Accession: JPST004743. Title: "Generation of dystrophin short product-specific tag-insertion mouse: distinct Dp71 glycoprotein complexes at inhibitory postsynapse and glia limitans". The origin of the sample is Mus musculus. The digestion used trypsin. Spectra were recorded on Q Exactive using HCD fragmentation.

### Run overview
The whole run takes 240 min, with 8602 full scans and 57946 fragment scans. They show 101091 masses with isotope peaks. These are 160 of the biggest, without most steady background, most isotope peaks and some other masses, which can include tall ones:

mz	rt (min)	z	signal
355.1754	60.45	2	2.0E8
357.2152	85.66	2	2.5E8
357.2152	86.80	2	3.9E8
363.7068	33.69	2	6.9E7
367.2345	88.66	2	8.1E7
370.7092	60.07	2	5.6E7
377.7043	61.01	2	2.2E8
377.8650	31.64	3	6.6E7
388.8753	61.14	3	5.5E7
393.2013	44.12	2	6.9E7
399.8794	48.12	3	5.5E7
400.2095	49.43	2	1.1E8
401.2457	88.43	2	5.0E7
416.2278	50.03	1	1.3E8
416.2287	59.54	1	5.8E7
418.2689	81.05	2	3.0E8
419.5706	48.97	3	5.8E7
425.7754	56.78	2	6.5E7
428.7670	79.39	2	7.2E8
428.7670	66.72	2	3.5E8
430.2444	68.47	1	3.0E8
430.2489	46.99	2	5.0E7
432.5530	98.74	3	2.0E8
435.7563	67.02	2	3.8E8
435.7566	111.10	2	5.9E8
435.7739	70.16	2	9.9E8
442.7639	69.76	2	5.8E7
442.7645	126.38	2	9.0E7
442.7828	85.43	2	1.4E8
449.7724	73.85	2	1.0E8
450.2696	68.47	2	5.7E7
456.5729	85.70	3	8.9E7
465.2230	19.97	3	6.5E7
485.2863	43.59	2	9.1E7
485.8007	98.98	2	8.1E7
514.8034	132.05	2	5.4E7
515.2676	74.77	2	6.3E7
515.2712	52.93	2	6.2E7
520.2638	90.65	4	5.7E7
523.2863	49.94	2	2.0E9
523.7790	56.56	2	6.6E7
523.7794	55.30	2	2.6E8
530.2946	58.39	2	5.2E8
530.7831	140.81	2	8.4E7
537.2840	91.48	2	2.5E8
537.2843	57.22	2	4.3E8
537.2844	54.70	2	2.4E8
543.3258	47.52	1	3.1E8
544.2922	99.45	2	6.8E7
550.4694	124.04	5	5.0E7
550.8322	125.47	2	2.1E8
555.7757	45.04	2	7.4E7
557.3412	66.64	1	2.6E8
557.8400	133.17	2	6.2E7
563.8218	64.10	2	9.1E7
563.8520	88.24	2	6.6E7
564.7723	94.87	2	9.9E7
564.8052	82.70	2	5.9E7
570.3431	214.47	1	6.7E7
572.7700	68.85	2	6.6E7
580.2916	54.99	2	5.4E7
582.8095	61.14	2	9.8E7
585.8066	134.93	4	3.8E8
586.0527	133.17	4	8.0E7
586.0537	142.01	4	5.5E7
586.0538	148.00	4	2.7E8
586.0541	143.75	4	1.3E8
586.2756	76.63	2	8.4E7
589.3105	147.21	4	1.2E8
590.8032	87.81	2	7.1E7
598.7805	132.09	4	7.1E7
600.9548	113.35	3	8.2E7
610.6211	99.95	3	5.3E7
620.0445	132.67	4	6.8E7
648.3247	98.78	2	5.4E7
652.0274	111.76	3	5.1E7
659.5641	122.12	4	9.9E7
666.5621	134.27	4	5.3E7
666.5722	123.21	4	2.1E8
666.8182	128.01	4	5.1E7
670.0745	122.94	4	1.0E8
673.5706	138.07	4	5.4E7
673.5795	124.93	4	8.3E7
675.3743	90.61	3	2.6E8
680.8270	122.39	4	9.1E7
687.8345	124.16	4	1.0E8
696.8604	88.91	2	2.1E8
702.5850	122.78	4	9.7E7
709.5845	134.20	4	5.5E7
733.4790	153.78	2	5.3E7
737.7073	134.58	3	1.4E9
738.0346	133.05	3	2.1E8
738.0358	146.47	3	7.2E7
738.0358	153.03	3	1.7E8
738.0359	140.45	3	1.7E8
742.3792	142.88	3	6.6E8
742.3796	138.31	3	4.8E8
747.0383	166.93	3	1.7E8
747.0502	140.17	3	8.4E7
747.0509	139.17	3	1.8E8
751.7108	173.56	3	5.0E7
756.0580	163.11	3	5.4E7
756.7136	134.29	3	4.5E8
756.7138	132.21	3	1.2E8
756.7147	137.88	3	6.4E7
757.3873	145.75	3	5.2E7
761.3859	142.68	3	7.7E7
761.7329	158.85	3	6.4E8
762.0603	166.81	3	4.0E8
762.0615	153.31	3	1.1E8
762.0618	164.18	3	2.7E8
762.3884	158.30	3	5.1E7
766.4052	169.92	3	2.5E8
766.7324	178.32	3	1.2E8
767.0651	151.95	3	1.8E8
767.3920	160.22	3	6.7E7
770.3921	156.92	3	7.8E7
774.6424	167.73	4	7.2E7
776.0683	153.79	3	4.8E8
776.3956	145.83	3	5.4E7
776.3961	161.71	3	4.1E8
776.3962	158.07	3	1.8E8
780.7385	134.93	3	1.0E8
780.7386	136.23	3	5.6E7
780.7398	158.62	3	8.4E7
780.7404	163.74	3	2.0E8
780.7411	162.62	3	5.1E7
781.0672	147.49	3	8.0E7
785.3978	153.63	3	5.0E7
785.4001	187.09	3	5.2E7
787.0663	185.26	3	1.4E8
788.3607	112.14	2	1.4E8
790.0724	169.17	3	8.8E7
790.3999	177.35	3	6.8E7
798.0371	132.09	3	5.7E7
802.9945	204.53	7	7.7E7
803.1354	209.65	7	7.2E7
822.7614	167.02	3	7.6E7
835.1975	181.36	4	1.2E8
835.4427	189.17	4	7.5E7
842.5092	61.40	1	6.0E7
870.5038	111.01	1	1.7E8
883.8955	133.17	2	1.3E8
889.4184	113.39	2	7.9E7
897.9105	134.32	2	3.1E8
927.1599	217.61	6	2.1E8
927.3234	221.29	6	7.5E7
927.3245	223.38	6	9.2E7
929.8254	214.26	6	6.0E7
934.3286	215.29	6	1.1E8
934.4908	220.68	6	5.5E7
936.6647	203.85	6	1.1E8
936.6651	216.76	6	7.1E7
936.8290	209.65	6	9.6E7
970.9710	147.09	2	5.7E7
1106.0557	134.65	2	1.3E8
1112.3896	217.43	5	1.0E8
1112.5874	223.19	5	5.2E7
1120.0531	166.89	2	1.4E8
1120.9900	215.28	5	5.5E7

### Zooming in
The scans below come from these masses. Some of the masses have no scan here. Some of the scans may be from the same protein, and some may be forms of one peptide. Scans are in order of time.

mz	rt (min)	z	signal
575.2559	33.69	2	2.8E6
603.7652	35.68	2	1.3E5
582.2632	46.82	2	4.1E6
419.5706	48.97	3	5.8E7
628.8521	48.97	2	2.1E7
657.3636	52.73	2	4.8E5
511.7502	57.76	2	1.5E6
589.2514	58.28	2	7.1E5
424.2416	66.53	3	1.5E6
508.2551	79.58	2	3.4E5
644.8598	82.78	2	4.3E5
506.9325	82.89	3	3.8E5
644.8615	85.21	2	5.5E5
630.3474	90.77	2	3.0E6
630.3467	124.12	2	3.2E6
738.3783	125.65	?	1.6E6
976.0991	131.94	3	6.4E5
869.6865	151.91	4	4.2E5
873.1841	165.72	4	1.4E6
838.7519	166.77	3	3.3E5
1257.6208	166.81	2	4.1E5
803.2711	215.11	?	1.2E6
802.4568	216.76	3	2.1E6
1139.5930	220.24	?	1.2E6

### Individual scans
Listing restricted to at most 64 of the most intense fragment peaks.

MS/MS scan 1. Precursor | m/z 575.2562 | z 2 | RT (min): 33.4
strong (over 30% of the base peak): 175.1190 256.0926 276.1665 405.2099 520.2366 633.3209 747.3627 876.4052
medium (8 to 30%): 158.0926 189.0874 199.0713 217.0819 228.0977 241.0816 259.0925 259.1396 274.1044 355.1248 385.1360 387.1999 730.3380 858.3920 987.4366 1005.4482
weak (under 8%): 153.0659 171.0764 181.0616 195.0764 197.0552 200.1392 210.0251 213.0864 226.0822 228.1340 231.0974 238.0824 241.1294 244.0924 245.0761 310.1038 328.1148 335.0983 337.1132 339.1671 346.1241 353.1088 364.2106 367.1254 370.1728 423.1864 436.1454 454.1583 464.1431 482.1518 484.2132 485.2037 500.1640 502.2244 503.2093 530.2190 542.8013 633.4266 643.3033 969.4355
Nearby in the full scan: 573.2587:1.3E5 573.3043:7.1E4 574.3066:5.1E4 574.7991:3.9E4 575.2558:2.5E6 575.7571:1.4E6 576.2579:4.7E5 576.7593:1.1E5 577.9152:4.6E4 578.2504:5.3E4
Ions assigned: y1 +R 175.1190; y2 +T 276.1665; y3 +E 405.2099; y4 +D 520.2366; y5 +L 633.3209; y6 +N 747.3627; y7 +E 876.4052; y8 +E 1005.4482; b3 +GSE 274.1044; y1-NH3 158.0926; y2-NH3 259.1396; y3-H2O 387.1999; y4-H2O 502.2244; y4-NH3 503.2093; y6-NH3 730.3380; y7-H2O 858.3920; y8-H2O 987.4366; b3-H2O 256.0926; b4-H2O 385.1360; b5-NH3 500.1640; internal SE-CO 189.0874; internal SE-H2O 199.0713; internal NL-CO 200.1392; internal ET-H2O 213.0864; internal SE 217.0819; internal EN-H2O 226.0822; internal NL 228.1340; internal ET 231.0974; internal EE-H2O 241.0816; internal EN 244.0924; internal DE 245.0761; internal EE 259.0925; internal SEE-H2O 328.1148; internal SEE 346.1241
Candidate: GSEENLDETR [99%]

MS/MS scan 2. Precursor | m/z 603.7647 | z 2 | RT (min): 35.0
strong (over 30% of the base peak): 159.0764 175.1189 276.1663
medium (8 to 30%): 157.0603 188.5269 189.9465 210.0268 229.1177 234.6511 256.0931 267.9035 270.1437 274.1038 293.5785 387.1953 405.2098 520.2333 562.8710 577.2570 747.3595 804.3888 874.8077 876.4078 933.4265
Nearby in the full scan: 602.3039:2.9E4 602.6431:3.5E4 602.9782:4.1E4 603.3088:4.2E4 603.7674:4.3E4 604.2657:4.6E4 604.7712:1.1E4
Against scan 1, this peptide measures about 57.02 Da heavier. The peaks in common include scan 1's b3, y1, y2 and y3. Shifted by that mass: scan 1's y4 to 577.2570, y6 to 804.3888, y7 to 933.4265.
Ions assigned: y1 +R 175.1189; y2 +T 276.1663; y3 +E 405.2098; y4 +D(cam) 577.2570; y6 +NL 804.3888; y7 +E 933.4265; b3 +GSE 274.1038; y3-H2O 387.1953; b3-H2O 256.0931
Candidate: GSEENLD(cam)ETR [65%]; GSEE(cam)NLDETR [10%]
Localization is not certain.

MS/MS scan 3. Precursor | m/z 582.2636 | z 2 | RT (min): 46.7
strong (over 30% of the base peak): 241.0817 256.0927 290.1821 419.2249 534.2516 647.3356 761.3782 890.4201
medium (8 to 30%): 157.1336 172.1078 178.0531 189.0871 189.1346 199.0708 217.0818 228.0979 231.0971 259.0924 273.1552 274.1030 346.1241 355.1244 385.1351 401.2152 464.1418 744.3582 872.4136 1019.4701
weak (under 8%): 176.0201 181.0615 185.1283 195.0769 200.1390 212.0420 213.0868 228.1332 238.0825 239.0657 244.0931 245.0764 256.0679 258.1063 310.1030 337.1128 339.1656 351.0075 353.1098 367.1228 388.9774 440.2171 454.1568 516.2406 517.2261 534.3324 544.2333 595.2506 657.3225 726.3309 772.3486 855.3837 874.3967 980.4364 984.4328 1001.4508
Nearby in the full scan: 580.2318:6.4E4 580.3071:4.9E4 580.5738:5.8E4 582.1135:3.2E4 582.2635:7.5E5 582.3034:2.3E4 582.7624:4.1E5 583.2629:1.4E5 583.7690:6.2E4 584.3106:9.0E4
Compared with scan 1, the neutral mass is about 14.01 Da heavier. Recurring here: that scan's b3. Moved by the same mass: that scan's y1 to 189.1346, y2 to 290.1821, y3 to 419.2249, y4 to 534.2516, y5 to 647.3356.
Ions assigned: y1 +R(me) 189.1346; y2 +T 290.1821; y3 +E 419.2249; y4 +D 534.2516; y5 +L 647.3356; y6 +N 761.3782; y7 +E 890.4201; y8 +E 1019.4701; b3 +GSE 274.1030; y1-NH3 172.1078; y2-NH3 273.1552; y3-H2O 401.2152; y4-H2O 516.2406; y4-NH3 517.2261; y6-NH3 744.3582; y7-H2O 872.4136; y8-H2O 1001.4508; b3-H2O 256.0927; b4-H2O 385.1351; internal SE-CO 189.0871; internal SE-H2O 199.0708; internal NL-CO 200.1390; internal ET-H2O 213.0868; internal SE 217.0818; internal NL 228.1332; internal ET 231.0971; internal EE-H2O 241.0817; internal EN 244.0931; internal DE 245.0764; internal EE 259.0924; internal SEE 346.1241
Candidate: GSEENLDETR(me) [90%]

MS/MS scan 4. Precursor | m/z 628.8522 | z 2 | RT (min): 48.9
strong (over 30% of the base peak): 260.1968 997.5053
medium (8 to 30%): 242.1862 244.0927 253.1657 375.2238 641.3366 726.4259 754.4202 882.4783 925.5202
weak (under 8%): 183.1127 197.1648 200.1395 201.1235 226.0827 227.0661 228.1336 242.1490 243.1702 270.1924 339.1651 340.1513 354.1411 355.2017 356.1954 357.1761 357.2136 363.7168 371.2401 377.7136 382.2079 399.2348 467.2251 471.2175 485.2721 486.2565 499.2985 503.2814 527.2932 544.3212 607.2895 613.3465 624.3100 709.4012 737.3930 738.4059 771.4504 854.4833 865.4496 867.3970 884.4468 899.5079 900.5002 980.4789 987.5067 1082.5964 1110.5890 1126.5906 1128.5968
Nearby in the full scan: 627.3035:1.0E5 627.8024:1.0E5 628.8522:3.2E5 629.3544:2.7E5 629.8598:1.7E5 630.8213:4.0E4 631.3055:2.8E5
Ions assigned: y2 +IK 260.1968; y3 +D 375.2238; y4 +Q 503.2814; y8 987.5067; b2 +IR 270.1924; b3 +E 399.2348; b4 +Q 527.2932; b5 +N 641.3366; b6 +L 754.4202; b6 2+ 377.7136; b7 +Q 882.4783; b8 +D 997.5053; b9 +I 1110.5890; y2-H2O 242.1862; y2-NH3 243.1702; y3-H2O 357.2136; y4-H2O 485.2721; y4-NH3 486.2565; y9-NH3 1126.5906; b2-NH3 253.1657; b3-NH3 382.2079; b5-NH3 624.3100; b6-NH3 737.3930; b7-NH3 865.4496; b8-NH3 980.4789; a3 371.2401; a4 499.2985; a6 726.4259; a7 854.4833; a9 1082.5964; internal NL-CO 200.1395; internal NL 228.1336; internal LQ 242.1490; internal QD 244.0927; internal QNL 356.1954; internal LQD 357.1761; internal NLQD 471.2175
Candidate: IREQNLQDIK [99%]

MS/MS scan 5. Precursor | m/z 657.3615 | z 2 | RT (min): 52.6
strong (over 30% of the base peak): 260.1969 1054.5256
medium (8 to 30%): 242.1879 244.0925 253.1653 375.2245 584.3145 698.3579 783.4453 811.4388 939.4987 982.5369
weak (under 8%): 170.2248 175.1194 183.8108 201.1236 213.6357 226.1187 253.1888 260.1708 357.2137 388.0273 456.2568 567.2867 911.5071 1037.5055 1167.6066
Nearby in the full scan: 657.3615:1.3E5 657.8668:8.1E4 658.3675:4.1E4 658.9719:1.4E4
Against scan 4, this peptide measures about 57.02 Da heavier. The peaks in common include scan 4's y2 and y3. Moved by the same mass: that scan's b3 to 456.2568, b4 to 584.3145, b5 to 698.3579, b6 to 811.4388, b7 to 939.4987.
Ions assigned: y2 +IK 260.1969; y3 +D 375.2245; b3 +(cam)-IRE 456.2568; b4 +Q 584.3145; b5 +N 698.3579; b6 +L 811.4388; b7 +Q 939.4987; b8 +D 1054.5256; b9 +I 1167.6066; y2-H2O 242.1879; y3-H2O 357.2137; b4-NH3 567.2867; b8-NH3 1037.5055; a6 783.4453; a7 911.5071; internal QD 244.0925
Candidate: (cam)-IREQNLQDIK [55%]; IRE(cam)QNLQDIK [15%]
Localization is not certain.

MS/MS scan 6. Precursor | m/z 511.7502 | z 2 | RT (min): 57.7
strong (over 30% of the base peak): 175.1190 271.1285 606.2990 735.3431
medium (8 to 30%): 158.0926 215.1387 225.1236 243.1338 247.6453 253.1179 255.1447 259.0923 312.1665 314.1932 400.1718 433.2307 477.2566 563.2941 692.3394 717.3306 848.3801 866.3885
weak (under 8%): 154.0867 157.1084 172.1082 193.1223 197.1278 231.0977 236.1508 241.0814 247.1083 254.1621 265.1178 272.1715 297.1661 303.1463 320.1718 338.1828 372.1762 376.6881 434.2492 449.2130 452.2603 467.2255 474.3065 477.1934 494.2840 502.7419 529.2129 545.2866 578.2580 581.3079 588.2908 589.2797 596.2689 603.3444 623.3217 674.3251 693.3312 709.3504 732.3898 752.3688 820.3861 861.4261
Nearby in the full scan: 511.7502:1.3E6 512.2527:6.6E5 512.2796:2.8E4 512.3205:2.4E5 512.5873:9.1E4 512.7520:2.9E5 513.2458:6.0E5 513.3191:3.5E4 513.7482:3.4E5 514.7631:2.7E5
Ions assigned: y1 +R 175.1190; y3 +YR 494.2840; y4 +E 623.3217; y4 2+ 312.1665; y5 +E 752.3688; y5 2+ 376.6881; y6 2+ +L 433.2307; b2 +(fo)-EL 271.1285; b3 +E 400.1718; b4 +E 529.2129; b6 +YR 848.3801; y1-H2O 157.1084; y1-NH3 158.0926; y2-NH3 314.1932; y3-NH3 477.2566; y4-NH3 606.2990; y5-NH3 735.3431; b2-H2O 253.1179; a2 243.1338; a3 372.1762; a6 820.3861; prec-H2O 2+ 502.7419; internal EE-CO 231.0977; internal EE-H2O 241.0814; internal EE 259.0923; internal YR 320.1718; internal EYR 449.2130; internal EEYR 578.2580
Candidate: (fo)-ELEEYRR [90%]

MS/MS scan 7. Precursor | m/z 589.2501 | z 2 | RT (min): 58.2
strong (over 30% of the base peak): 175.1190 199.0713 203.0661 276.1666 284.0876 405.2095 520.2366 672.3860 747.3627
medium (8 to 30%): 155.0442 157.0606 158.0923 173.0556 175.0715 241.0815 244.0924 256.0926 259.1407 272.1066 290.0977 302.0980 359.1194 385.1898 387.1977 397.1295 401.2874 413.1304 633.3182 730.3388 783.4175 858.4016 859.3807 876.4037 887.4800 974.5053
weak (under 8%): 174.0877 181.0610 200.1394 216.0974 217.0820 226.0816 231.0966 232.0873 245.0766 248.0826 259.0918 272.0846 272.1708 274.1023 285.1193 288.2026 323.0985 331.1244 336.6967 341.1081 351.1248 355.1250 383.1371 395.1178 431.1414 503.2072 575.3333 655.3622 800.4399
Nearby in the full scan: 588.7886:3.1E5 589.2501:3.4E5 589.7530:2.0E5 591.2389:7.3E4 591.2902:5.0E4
Relative to scan 1, this peptide measures about 27.99 Da heavier. Shared peaks include scan 1's y1, y2, y3, y4, y5, y6 and y7. Shifted by that mass: that scan's b3 to 302.0980.
Ions assigned: y1 +R 175.1190; y2 +T 276.1666; y3 +E 405.2095; y4 +D 520.2366; y5 +L 633.3182; y6 +N 747.3627; y7 +E 876.4037; b2 +(fo)-GS 173.0556; b3 +E 302.0980; b4 +E 431.1414; y1-NH3 158.0923; y2-NH3 259.1407; y3-H2O 387.1977; y4-NH3 503.2072; y6-NH3 730.3388; y7-H2O 858.4016; y7-NH3 859.3807; b2-H2O 155.0442; b3-H2O 284.0876; b4-H2O 413.1304; a3 274.1023; internal SE-H2O 199.0713; internal EN-CO 216.0974; internal SE 217.0820; internal EN-H2O 226.0816; internal ET 231.0966; internal EE-H2O 241.0815; internal EN 244.0924; internal DE 245.0766; internal EE 259.0918
Candidate: (fo)-GSEENLDETR [85%]

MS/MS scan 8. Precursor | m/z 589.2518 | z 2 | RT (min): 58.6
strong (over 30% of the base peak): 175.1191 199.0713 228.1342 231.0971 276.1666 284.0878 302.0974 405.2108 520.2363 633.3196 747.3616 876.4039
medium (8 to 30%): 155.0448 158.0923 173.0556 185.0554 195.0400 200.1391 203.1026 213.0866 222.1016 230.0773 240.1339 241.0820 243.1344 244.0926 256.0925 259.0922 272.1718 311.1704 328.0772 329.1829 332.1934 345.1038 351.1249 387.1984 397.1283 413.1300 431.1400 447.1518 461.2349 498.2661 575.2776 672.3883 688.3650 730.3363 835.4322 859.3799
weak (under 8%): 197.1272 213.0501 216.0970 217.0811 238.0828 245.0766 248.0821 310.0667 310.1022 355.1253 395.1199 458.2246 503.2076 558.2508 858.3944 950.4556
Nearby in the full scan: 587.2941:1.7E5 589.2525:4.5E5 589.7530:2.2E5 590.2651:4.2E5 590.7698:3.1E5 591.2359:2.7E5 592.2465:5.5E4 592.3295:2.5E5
The same precursor as scan 7 and at about the same time. The peaks in common include that scan's b4, y1, y2, y3, y4, y5, y6 and y7.
Ions assigned: y1 +R 175.1191; y2 +T 276.1666; y3 +E 405.2108; y4 +D 520.2363; y5 +L 633.3196; y6 +N 747.3616; y7 +E 876.4039; b2 +(fo)-GS 173.0556; b3 +E 302.0974; b4 +E 431.1400; y1-NH3 158.0923; y3-H2O 387.1984; y4-NH3 503.2076; y6-NH3 730.3363; y7-H2O 858.3944; y7-NH3 859.3799; b2-H2O 155.0448; b3-H2O 284.0878; b4-H2O 413.1300; internal SE-H2O 199.0713; internal NL-CO 200.1391; internal ET-CO 203.1026; internal ET-H2O 213.0866; internal EN-CO 216.0970; internal SE 217.0811; internal NL 228.1342; internal ET 231.0971; internal EE-H2O 241.0820; internal EN 244.0926; internal DE 245.0766; internal EE 259.0922
Candidate: (fo)-GSEENLDETR [85%]

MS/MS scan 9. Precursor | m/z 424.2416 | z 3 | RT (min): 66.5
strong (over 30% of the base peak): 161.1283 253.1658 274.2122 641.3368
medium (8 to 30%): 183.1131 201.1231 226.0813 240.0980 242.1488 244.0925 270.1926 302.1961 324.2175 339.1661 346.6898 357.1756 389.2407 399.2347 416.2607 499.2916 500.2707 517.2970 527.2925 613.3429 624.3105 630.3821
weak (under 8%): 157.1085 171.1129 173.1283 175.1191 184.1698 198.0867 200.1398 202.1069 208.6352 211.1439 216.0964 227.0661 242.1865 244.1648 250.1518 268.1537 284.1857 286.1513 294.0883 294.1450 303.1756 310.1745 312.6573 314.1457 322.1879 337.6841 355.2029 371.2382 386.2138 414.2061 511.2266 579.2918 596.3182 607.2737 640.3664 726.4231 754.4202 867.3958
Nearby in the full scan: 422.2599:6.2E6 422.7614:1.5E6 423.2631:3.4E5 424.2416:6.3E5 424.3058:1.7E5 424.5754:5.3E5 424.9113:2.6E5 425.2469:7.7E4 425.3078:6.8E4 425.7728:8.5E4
Ions assigned: no ion series assigned
Candidate: none found

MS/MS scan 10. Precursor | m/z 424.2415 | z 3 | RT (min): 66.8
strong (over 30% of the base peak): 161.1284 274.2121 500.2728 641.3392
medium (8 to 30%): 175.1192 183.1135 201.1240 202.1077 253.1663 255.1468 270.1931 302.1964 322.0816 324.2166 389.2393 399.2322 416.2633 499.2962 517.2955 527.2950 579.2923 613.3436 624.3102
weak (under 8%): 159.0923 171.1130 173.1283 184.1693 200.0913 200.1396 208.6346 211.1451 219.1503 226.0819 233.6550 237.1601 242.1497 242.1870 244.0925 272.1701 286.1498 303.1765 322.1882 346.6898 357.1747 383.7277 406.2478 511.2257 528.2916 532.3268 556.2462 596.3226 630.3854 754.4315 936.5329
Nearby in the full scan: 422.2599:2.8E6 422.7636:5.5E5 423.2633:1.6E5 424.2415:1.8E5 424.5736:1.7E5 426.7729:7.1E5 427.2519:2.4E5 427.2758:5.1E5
Ions assigned: no ion series assigned
Candidate: no reliable match

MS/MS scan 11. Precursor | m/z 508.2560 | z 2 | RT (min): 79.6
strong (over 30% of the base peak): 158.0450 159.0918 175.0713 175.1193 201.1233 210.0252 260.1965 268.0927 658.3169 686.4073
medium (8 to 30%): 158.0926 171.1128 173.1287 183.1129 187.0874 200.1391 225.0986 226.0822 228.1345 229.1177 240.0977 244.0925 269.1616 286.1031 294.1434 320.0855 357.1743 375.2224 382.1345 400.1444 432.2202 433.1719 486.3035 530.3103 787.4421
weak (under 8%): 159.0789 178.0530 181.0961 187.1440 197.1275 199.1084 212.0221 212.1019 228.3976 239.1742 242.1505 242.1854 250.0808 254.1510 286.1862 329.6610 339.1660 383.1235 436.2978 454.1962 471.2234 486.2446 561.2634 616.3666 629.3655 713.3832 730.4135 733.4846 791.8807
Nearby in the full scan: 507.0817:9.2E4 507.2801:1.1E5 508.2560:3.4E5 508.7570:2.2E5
Against scan 4, this peptide measures about 241.19 Da lighter. Recurring here: scan 4's y2 and y3. Shifted by that mass: scan 4's b3 to 158.0450 (b1 here), b4 to 286.1031 (b2 here), b5 to 400.1444 (b3 here).
Ions assigned: y2 +IK 260.1965; y3 +D 375.2224; y5 +LQ 616.3666; y6 +N 730.4135; b1 +(fo)-E 158.0450; b2 +Q 286.1031; b3 +N 400.1444; y2-H2O 242.1854; y6-NH3 713.3832; b2-H2O 268.0927; b3-H2O 382.1345; b3-NH3 383.1235; internal LQD 357.1743
Candidate: (fo)-EQNLQDIK [80%]

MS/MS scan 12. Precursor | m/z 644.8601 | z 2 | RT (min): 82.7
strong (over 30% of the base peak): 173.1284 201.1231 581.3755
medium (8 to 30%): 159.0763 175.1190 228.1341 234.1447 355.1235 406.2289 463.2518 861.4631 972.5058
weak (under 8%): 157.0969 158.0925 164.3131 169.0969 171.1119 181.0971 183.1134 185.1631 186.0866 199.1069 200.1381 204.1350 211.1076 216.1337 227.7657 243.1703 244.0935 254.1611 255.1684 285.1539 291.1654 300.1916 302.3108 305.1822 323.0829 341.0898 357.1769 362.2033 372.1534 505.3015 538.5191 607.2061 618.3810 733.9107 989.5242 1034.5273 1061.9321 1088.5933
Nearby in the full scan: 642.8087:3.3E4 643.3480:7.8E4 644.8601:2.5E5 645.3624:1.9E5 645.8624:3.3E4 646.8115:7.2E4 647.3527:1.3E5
Ions assigned: y2 +SK 234.1447; y3 +A 305.1822; y4 +T 406.2289; y5 +V 505.3015; y6 +L 618.3810; y8 +GE(cam) 861.4631; y9 +Q 989.5242; y10 +V 1088.5933; b2 +SL 201.1231; b3 +V 300.1916; y2-H2O 216.1337; y9-NH3 972.5058; b2-H2O 183.1134; a2 173.1284; internal QG-CO 158.0925; internal AS 159.0763; internal QG 186.0866; internal VQ-CO 200.1381; internal VQ 228.1341; internal GE(cam) 244.0935; internal VQG 285.1539; internal GE(cam)L 357.1769; internal QGE(cam) 372.1534
Candidate: SLVQGE(cam)LVTASK [75%]

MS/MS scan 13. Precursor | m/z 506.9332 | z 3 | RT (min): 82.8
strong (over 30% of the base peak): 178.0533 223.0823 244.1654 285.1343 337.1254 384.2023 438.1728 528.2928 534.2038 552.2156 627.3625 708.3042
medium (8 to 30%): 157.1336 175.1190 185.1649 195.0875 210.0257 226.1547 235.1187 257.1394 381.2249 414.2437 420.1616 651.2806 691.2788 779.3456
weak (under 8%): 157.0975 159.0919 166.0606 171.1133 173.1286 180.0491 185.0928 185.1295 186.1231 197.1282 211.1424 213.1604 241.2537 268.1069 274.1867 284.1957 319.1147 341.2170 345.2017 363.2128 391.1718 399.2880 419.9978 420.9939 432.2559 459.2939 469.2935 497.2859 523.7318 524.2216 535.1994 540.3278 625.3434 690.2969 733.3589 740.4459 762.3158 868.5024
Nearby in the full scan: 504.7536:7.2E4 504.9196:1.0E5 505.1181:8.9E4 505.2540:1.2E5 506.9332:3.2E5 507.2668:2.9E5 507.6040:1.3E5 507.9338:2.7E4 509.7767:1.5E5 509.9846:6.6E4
Ions assigned: y2 +PK 244.1654; y3 +H 381.2249; y4 +F 528.2928; y5 +V 627.3625; y6 +I 740.4459; y8 +GA 868.5024; b2 +(fo)-GH 223.0823; b3 +N 337.1254; b4 +T 438.1728; b5 +N 552.2156; b6 +V 651.2806; b7 +G 708.3042; b8 +A 779.3456; y2-H2O 226.1547; y3-H2O 363.2128; b3-H2O 319.1147; b4-H2O 420.1616; b5-H2O 534.2038; b7-H2O 690.2969; b7-NH3 691.2788; b8-NH3 762.3158; a2 195.0875; a5 524.2216; internal VG 157.0975; internal AI-CO 157.1336; internal AI 185.1295; internal IV-CO 185.1649; internal IV 213.1604; internal HP 235.1187; internal FH-CO 257.1394; internal AIV 284.1957; internal FH 285.1343; internal VGAI 341.2170; internal VFH 384.2023; internal IVFH 497.2859
Candidate: (fo)-GHNTNVGAIVFHPK [90%]

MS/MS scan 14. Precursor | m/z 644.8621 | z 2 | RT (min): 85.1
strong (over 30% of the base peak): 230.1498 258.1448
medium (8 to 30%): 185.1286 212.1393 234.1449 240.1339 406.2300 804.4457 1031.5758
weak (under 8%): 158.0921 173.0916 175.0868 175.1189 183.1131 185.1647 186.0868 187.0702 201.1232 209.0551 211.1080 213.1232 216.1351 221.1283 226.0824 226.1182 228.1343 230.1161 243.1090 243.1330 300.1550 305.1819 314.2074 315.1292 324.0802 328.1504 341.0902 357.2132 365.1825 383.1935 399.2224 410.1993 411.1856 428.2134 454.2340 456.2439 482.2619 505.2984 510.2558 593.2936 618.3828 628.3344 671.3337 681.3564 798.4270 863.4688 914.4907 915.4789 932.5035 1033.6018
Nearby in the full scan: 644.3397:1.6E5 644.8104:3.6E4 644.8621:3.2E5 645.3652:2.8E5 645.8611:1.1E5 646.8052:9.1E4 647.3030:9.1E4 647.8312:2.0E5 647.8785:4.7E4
Ions assigned: y2 +SK 234.1449; y3 +A 305.1819; y4 +T 406.2300; y5 +V 505.2984; y6 +L 618.3828; y8 +GE 804.4457; y9 +Q 932.5035; y10 +V 1031.5758; b2 +(cam)-SL 258.1448; b3 +V 357.2132; b6 +QGE 671.3337; y2-H2O 216.1351; y9-H2O 914.4907; y9-NH3 915.4789; b2-H2O 240.1339; a2 230.1498; internal QG-CO 158.0921; internal TA 173.0916; internal VT-H2O 183.1131; internal QG 186.0868; internal GE 187.0702; internal VT 201.1232; internal VQ 228.1343; internal EL 243.1330; internal GEL 300.1550; internal LVT 314.2074; internal QGE 315.1292; internal GELV 399.2224; internal QGEL 428.2134
Candidate: (cam)-SLVQGELVTASK [70%]

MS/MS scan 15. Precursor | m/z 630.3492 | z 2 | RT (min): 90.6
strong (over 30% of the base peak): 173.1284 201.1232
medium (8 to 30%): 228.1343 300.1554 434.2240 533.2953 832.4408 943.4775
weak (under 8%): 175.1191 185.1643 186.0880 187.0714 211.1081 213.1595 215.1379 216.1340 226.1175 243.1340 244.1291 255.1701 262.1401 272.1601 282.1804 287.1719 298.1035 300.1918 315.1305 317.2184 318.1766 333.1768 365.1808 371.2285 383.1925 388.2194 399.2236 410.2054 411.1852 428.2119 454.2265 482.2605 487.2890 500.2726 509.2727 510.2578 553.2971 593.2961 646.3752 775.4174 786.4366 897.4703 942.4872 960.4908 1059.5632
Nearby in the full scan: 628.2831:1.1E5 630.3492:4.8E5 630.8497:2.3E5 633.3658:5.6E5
Ions assigned: y2 +S(fo)K 262.1401; y3 +A 333.1768; y4 +T 434.2240; y5 +V 533.2953; y6 +L 646.3752; y7 +E 775.4174; y7 2+ 388.2194; y8 +G 832.4408; y9 +Q 960.4908; y10 +V 1059.5632; b2 +SL 201.1232; b3 +V 300.1918; y2-H2O 244.1291; y9-H2O 942.4872; y9-NH3 943.4775; b3-H2O 282.1804; a2 173.1284; internal LV-CO 185.1643; internal QG 186.0880; internal GE 187.0714; internal LV 213.1595; internal EL-CO 215.1379; internal VQ 228.1343; internal EL 243.1340; internal VTA 272.1601; internal GEL 300.1554; internal QGE 315.1305; internal GELV 399.2236; internal QGEL 428.2119
Candidate: SLVQGELVTAS(fo)K [90%]

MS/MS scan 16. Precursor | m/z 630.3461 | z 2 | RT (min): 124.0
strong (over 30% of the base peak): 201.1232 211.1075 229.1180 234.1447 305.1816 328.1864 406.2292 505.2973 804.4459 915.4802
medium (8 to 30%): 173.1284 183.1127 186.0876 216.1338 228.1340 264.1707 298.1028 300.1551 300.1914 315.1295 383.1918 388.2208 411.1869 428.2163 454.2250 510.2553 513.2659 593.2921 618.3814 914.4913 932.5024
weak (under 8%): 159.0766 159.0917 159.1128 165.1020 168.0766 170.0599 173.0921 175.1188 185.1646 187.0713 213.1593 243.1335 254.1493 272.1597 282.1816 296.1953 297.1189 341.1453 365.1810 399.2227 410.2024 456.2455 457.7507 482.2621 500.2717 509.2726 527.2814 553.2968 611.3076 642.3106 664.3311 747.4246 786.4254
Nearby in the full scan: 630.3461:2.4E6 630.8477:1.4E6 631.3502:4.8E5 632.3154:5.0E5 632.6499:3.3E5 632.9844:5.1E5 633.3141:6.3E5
Ions assigned: y2 +SK 234.1447; y3 +A 305.1816; y4 +T 406.2292; y5 +V 505.2973; y6 +L 618.3814; y7 +E 747.4246; y8 +G 804.4459; y9 +Q 932.5024; b2 +(fo)-SL 229.1180; b3 +V 328.1864; b4 +Q 456.2455; b5 +G 513.2659; b6 +E 642.3106; y2-H2O 216.1338; y4-H2O 388.2208; y9-H2O 914.4913; y9-NH3 915.4802; y9-H2O 2+ 457.7507; b2-H2O 211.1075; a2 201.1232; a3 300.1914; internal AS 159.0766; internal TA 173.0921; internal LV-CO 185.1646; internal QG 186.0876; internal GE 187.0713; internal LV 213.1593; internal VQ 228.1340; internal EL 243.1335; internal VTA-H2O 254.1493; internal VTA 272.1597; internal QGE-H2O 297.1189; internal GEL 300.1551; internal QGE 315.1295; internal GELV 399.2227; internal QGEL 428.2163
Candidate: (fo)-SLVQGELVTASK [85%]

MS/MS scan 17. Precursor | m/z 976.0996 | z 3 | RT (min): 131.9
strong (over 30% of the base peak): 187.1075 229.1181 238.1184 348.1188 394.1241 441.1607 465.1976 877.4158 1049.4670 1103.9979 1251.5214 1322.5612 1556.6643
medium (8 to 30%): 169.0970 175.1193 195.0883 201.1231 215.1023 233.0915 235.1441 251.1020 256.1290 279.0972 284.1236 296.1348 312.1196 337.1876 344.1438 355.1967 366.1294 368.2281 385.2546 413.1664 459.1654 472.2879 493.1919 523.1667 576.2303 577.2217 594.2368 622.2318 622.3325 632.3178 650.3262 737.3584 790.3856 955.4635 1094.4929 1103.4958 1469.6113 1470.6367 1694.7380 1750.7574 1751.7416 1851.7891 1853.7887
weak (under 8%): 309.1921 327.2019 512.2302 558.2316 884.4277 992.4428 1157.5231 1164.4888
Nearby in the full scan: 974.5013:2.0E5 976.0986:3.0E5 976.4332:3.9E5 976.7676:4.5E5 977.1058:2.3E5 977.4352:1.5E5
Ions assigned: no ion series assigned
Candidate: unassigned

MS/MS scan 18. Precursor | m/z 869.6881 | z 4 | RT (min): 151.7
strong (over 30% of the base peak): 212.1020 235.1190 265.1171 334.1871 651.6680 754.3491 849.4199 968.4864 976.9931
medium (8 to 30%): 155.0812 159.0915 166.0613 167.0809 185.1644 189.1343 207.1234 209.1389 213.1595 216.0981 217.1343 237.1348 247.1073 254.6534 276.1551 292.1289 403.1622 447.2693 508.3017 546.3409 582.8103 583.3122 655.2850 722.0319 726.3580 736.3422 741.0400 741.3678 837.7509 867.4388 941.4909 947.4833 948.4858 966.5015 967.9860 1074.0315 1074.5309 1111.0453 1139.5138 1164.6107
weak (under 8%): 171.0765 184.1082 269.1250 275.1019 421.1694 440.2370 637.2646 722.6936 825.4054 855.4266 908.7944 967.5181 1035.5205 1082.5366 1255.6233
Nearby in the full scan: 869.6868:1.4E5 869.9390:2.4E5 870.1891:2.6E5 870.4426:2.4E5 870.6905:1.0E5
Ions assigned: y3 +YR(me)R 508.3017; y3 2+ 254.6534; y6 2+ +LEE 440.2370; y8 +RE 1164.6107; y8 2+ 582.8103; y15 2+ 976.9931; y15 3+ 651.6680; y17 2+ +PN 1082.5366; y17 3+ 722.0319; y18 2+ +G 1111.0453; y18 3+ 741.0400; b3 +EYQ 421.1694; b5 +PH 655.2850; b6 +V 754.3491; b7 +I 867.4388; b8 +V 966.5015; b11 +STT 1255.6233; y15-H2O 2+ 967.9860; y15-NH3 2+ 968.4864; y17-NH3 2+ 1074.0315; b2-H2O 275.1019; b3-H2O 403.1622; b5-H2O 637.2646; b6-H2O 736.3422; b7-H2O 849.4199; b8-H2O 948.4858; b9-H2O 1035.5205; a2 265.1171; a6 726.3580; internal GP 155.0812; internal PN-CO 184.1082; internal VI-CO 185.1644; internal PH-CO 207.1234; internal HV-CO 209.1389; internal PN 212.1020; internal VI 213.1595; internal NT 216.0981; internal PH 235.1190; internal HV 237.1348; internal GPN 269.1250; internal YQ 292.1289; internal YR(me) 334.1871; internal PHVI 447.2693; internal PHVIV 546.3409; y8 2+ isotope 583.3122; y18 3+ isotope 741.3678; y17-NH3 2+ isotope 1074.5309
Candidate: EYQPHVIVSTTGPNPFNTLTDRELEEYR(me)R [15%]; EYQPHVIVSTTGPNPFNTLTDRELEEYRR(me) [15%]
Localization is not certain.

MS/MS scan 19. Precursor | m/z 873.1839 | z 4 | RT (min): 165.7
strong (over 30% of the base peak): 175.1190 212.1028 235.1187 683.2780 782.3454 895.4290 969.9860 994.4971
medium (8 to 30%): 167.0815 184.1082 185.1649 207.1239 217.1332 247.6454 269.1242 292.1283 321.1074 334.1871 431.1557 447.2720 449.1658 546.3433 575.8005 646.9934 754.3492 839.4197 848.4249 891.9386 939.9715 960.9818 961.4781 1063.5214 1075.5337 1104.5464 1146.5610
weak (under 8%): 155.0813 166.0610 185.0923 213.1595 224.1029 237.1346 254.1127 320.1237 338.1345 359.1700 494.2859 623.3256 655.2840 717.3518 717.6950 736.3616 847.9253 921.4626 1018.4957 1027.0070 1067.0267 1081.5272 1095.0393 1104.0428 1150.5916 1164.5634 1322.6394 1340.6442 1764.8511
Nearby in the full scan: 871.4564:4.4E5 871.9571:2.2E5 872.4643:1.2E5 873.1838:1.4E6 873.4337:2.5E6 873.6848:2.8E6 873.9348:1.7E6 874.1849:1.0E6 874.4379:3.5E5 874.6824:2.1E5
Relative to scan 6, this peptide measures about 2467.22 Da heavier. The peaks in common include scan 6's y1, y3 and y4.
Ions assigned: y1 +R 175.1190; y3 +YR 494.2859; y3 2+ 247.6454; y4 +E 623.3256; y8 1150.5916; y8 2+ 575.8005; y13 2+ 847.9253; y14 2+ +F 921.4626; y15 2+ +P 969.9860; y15 3+ 646.9934; y16 2+ +N 1027.0070; y17 2+ +P 1075.5337; y17 3+ 717.3518; y18 2+ +G 1104.0428; y18 3+ 736.3616; b2 +(fo)-EY 321.1074; b3 +Q 449.1658; b5 +PH 683.2780; b6 +V 782.3454; b7 +I 895.4290; b8 +V 994.4971; b9 +S 1081.5272; b12 +TTG 1340.6442; y6-NH3 848.4249; y13-NH3 2+ 839.4197; y15-H2O 2+ 960.9818; y15-NH3 2+ 961.4781; y16-NH3 2+ 1018.4957; y17-NH3 2+ 1067.0267; y18-H2O 2+ 1095.0393; b3-H2O 431.1557; b9-H2O 1063.5214; b10-H2O 1164.5634; b12-H2O 1322.6394; a5 655.2840; a6 754.3492; internal GP 155.0813; internal PN-CO 184.1082; internal VI-CO 185.1649; internal PH-CO 207.1239; internal PN 212.1028; internal VI 213.1595; internal PH 235.1187; internal HV 237.1346; internal GPN 269.1242; internal YQ 292.1283; internal PHV 334.1871; internal NPF 359.1700; internal PHVI 447.2720; y18 2+ isotope 1104.5464
Candidate: (fo)-EYQPHVIVSTTGPNPFNTLTDRELEEYRR [90%]

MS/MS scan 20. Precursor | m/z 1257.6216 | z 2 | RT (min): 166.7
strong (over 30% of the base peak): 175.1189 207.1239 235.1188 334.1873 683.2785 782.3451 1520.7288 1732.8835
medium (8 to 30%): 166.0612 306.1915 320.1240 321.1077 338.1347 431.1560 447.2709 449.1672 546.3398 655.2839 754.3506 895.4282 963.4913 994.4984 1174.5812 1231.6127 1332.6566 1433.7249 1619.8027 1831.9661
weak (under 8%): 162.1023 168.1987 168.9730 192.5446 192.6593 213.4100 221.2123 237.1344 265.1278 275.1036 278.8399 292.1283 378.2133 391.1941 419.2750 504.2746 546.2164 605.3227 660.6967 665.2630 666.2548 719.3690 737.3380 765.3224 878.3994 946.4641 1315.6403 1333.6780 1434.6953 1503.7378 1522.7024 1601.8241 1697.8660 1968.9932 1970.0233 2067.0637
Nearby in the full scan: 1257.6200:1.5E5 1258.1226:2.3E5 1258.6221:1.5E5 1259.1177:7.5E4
Relative to scan 19, the neutral mass is about 975.48 Da lighter. Shared peaks include that scan's b2, b3, b5, b6, b7, b8 and y1.
Ions assigned: y1 +R 175.1189; y3 +TD 391.1941; y4 +L 504.2746; y5 +T 605.3227; y6 +N 719.3690; y8 +PF 963.4913; y10 +PN 1174.5812; y11 +G 1231.6127; y12 +T 1332.6566; y14 +ST 1520.7288; y15 +V 1619.8027; y16 +I 1732.8835; y17 +V 1831.9661; y18 +H 1968.9932; b2 +(fo)-EY 321.1077; b3 +Q 449.1672; b4 +P 546.2164; b5 +H 683.2785; b6 +V 782.3451; b7 +I 895.4282; b8 +V 994.4984; y8-NH3 946.4641; y12-NH3 1315.6403; b3-H2O 431.1560; b5-H2O 665.2630; b5-NH3 666.2548; b6-NH3 765.3224; b7-NH3 878.3994; a5 655.2839; a6 754.3506; internal PH-CO 207.1239; internal PH 235.1188; internal HV 237.1344; internal YQ 292.1283; internal PHV 334.1873; internal PHVI 447.2709; internal PHVIV 546.3398
Candidate: (fo)-EYQPHVIVSTTGPNPFNTLTDR [85%]

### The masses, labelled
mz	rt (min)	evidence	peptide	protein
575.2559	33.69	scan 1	GSEENLDETR	Add1
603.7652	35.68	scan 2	GSEENLD(cam)ETR (uncertain)	Add1, if the peptide is right
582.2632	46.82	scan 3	GSEENLDETR(me)	Add1
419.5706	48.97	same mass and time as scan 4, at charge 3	IREQNLQDIK	Add1
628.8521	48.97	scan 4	IREQNLQDIK	Add1
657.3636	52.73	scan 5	(cam)-IREQNLQDIK (uncertain)	Add1, if the peptide is right
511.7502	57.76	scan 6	(fo)-ELEEYRR	Add1
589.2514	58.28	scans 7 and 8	(fo)-GSEENLDETR	Add1
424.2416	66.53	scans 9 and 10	no label	-
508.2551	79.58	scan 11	(fo)-EQNLQDIK (uncertain)	Add1, if the peptide is right
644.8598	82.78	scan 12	SLVQGE(cam)LVTASK (uncertain)	Add1, if the peptide is right
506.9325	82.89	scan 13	(fo)-GHNTNVGAIVFHPK	Prpf4
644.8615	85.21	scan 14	(cam)-SLVQGELVTASK (uncertain)	Add1, if the peptide is right
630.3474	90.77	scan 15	SLVQGELVTAS(fo)K	Add1
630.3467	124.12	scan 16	(fo)-SLVQGELVTASK	Add1
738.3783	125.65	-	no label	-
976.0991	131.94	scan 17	no label	-
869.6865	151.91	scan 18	EYQPHVIVSTTGPNPFNTLTDRELEEYR(me)R (only a guess)	Add1, if the peptide is right
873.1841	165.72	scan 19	(fo)-EYQPHVIVSTTGPNPFNTLTDRELEEYRR	Add1
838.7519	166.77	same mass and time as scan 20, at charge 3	(fo)-EYQPHVIVSTTGPNPFNTLTDR	Add1
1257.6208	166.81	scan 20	(fo)-EYQPHVIVSTTGPNPFNTLTDR	Add1
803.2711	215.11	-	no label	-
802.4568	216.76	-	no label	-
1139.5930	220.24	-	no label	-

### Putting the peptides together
- Scans 1, 3, 4, 6, 7, 8, 15, 16, 19 and 20: 6 peptides of Alpha-adducin (Add1, Q9QYC0). These scans cover residues 506-515, 532-543, 549-577 and 585-594 of its 735 residues. Scans 2, 5, 11, 12, 14 and 18 may belong here too.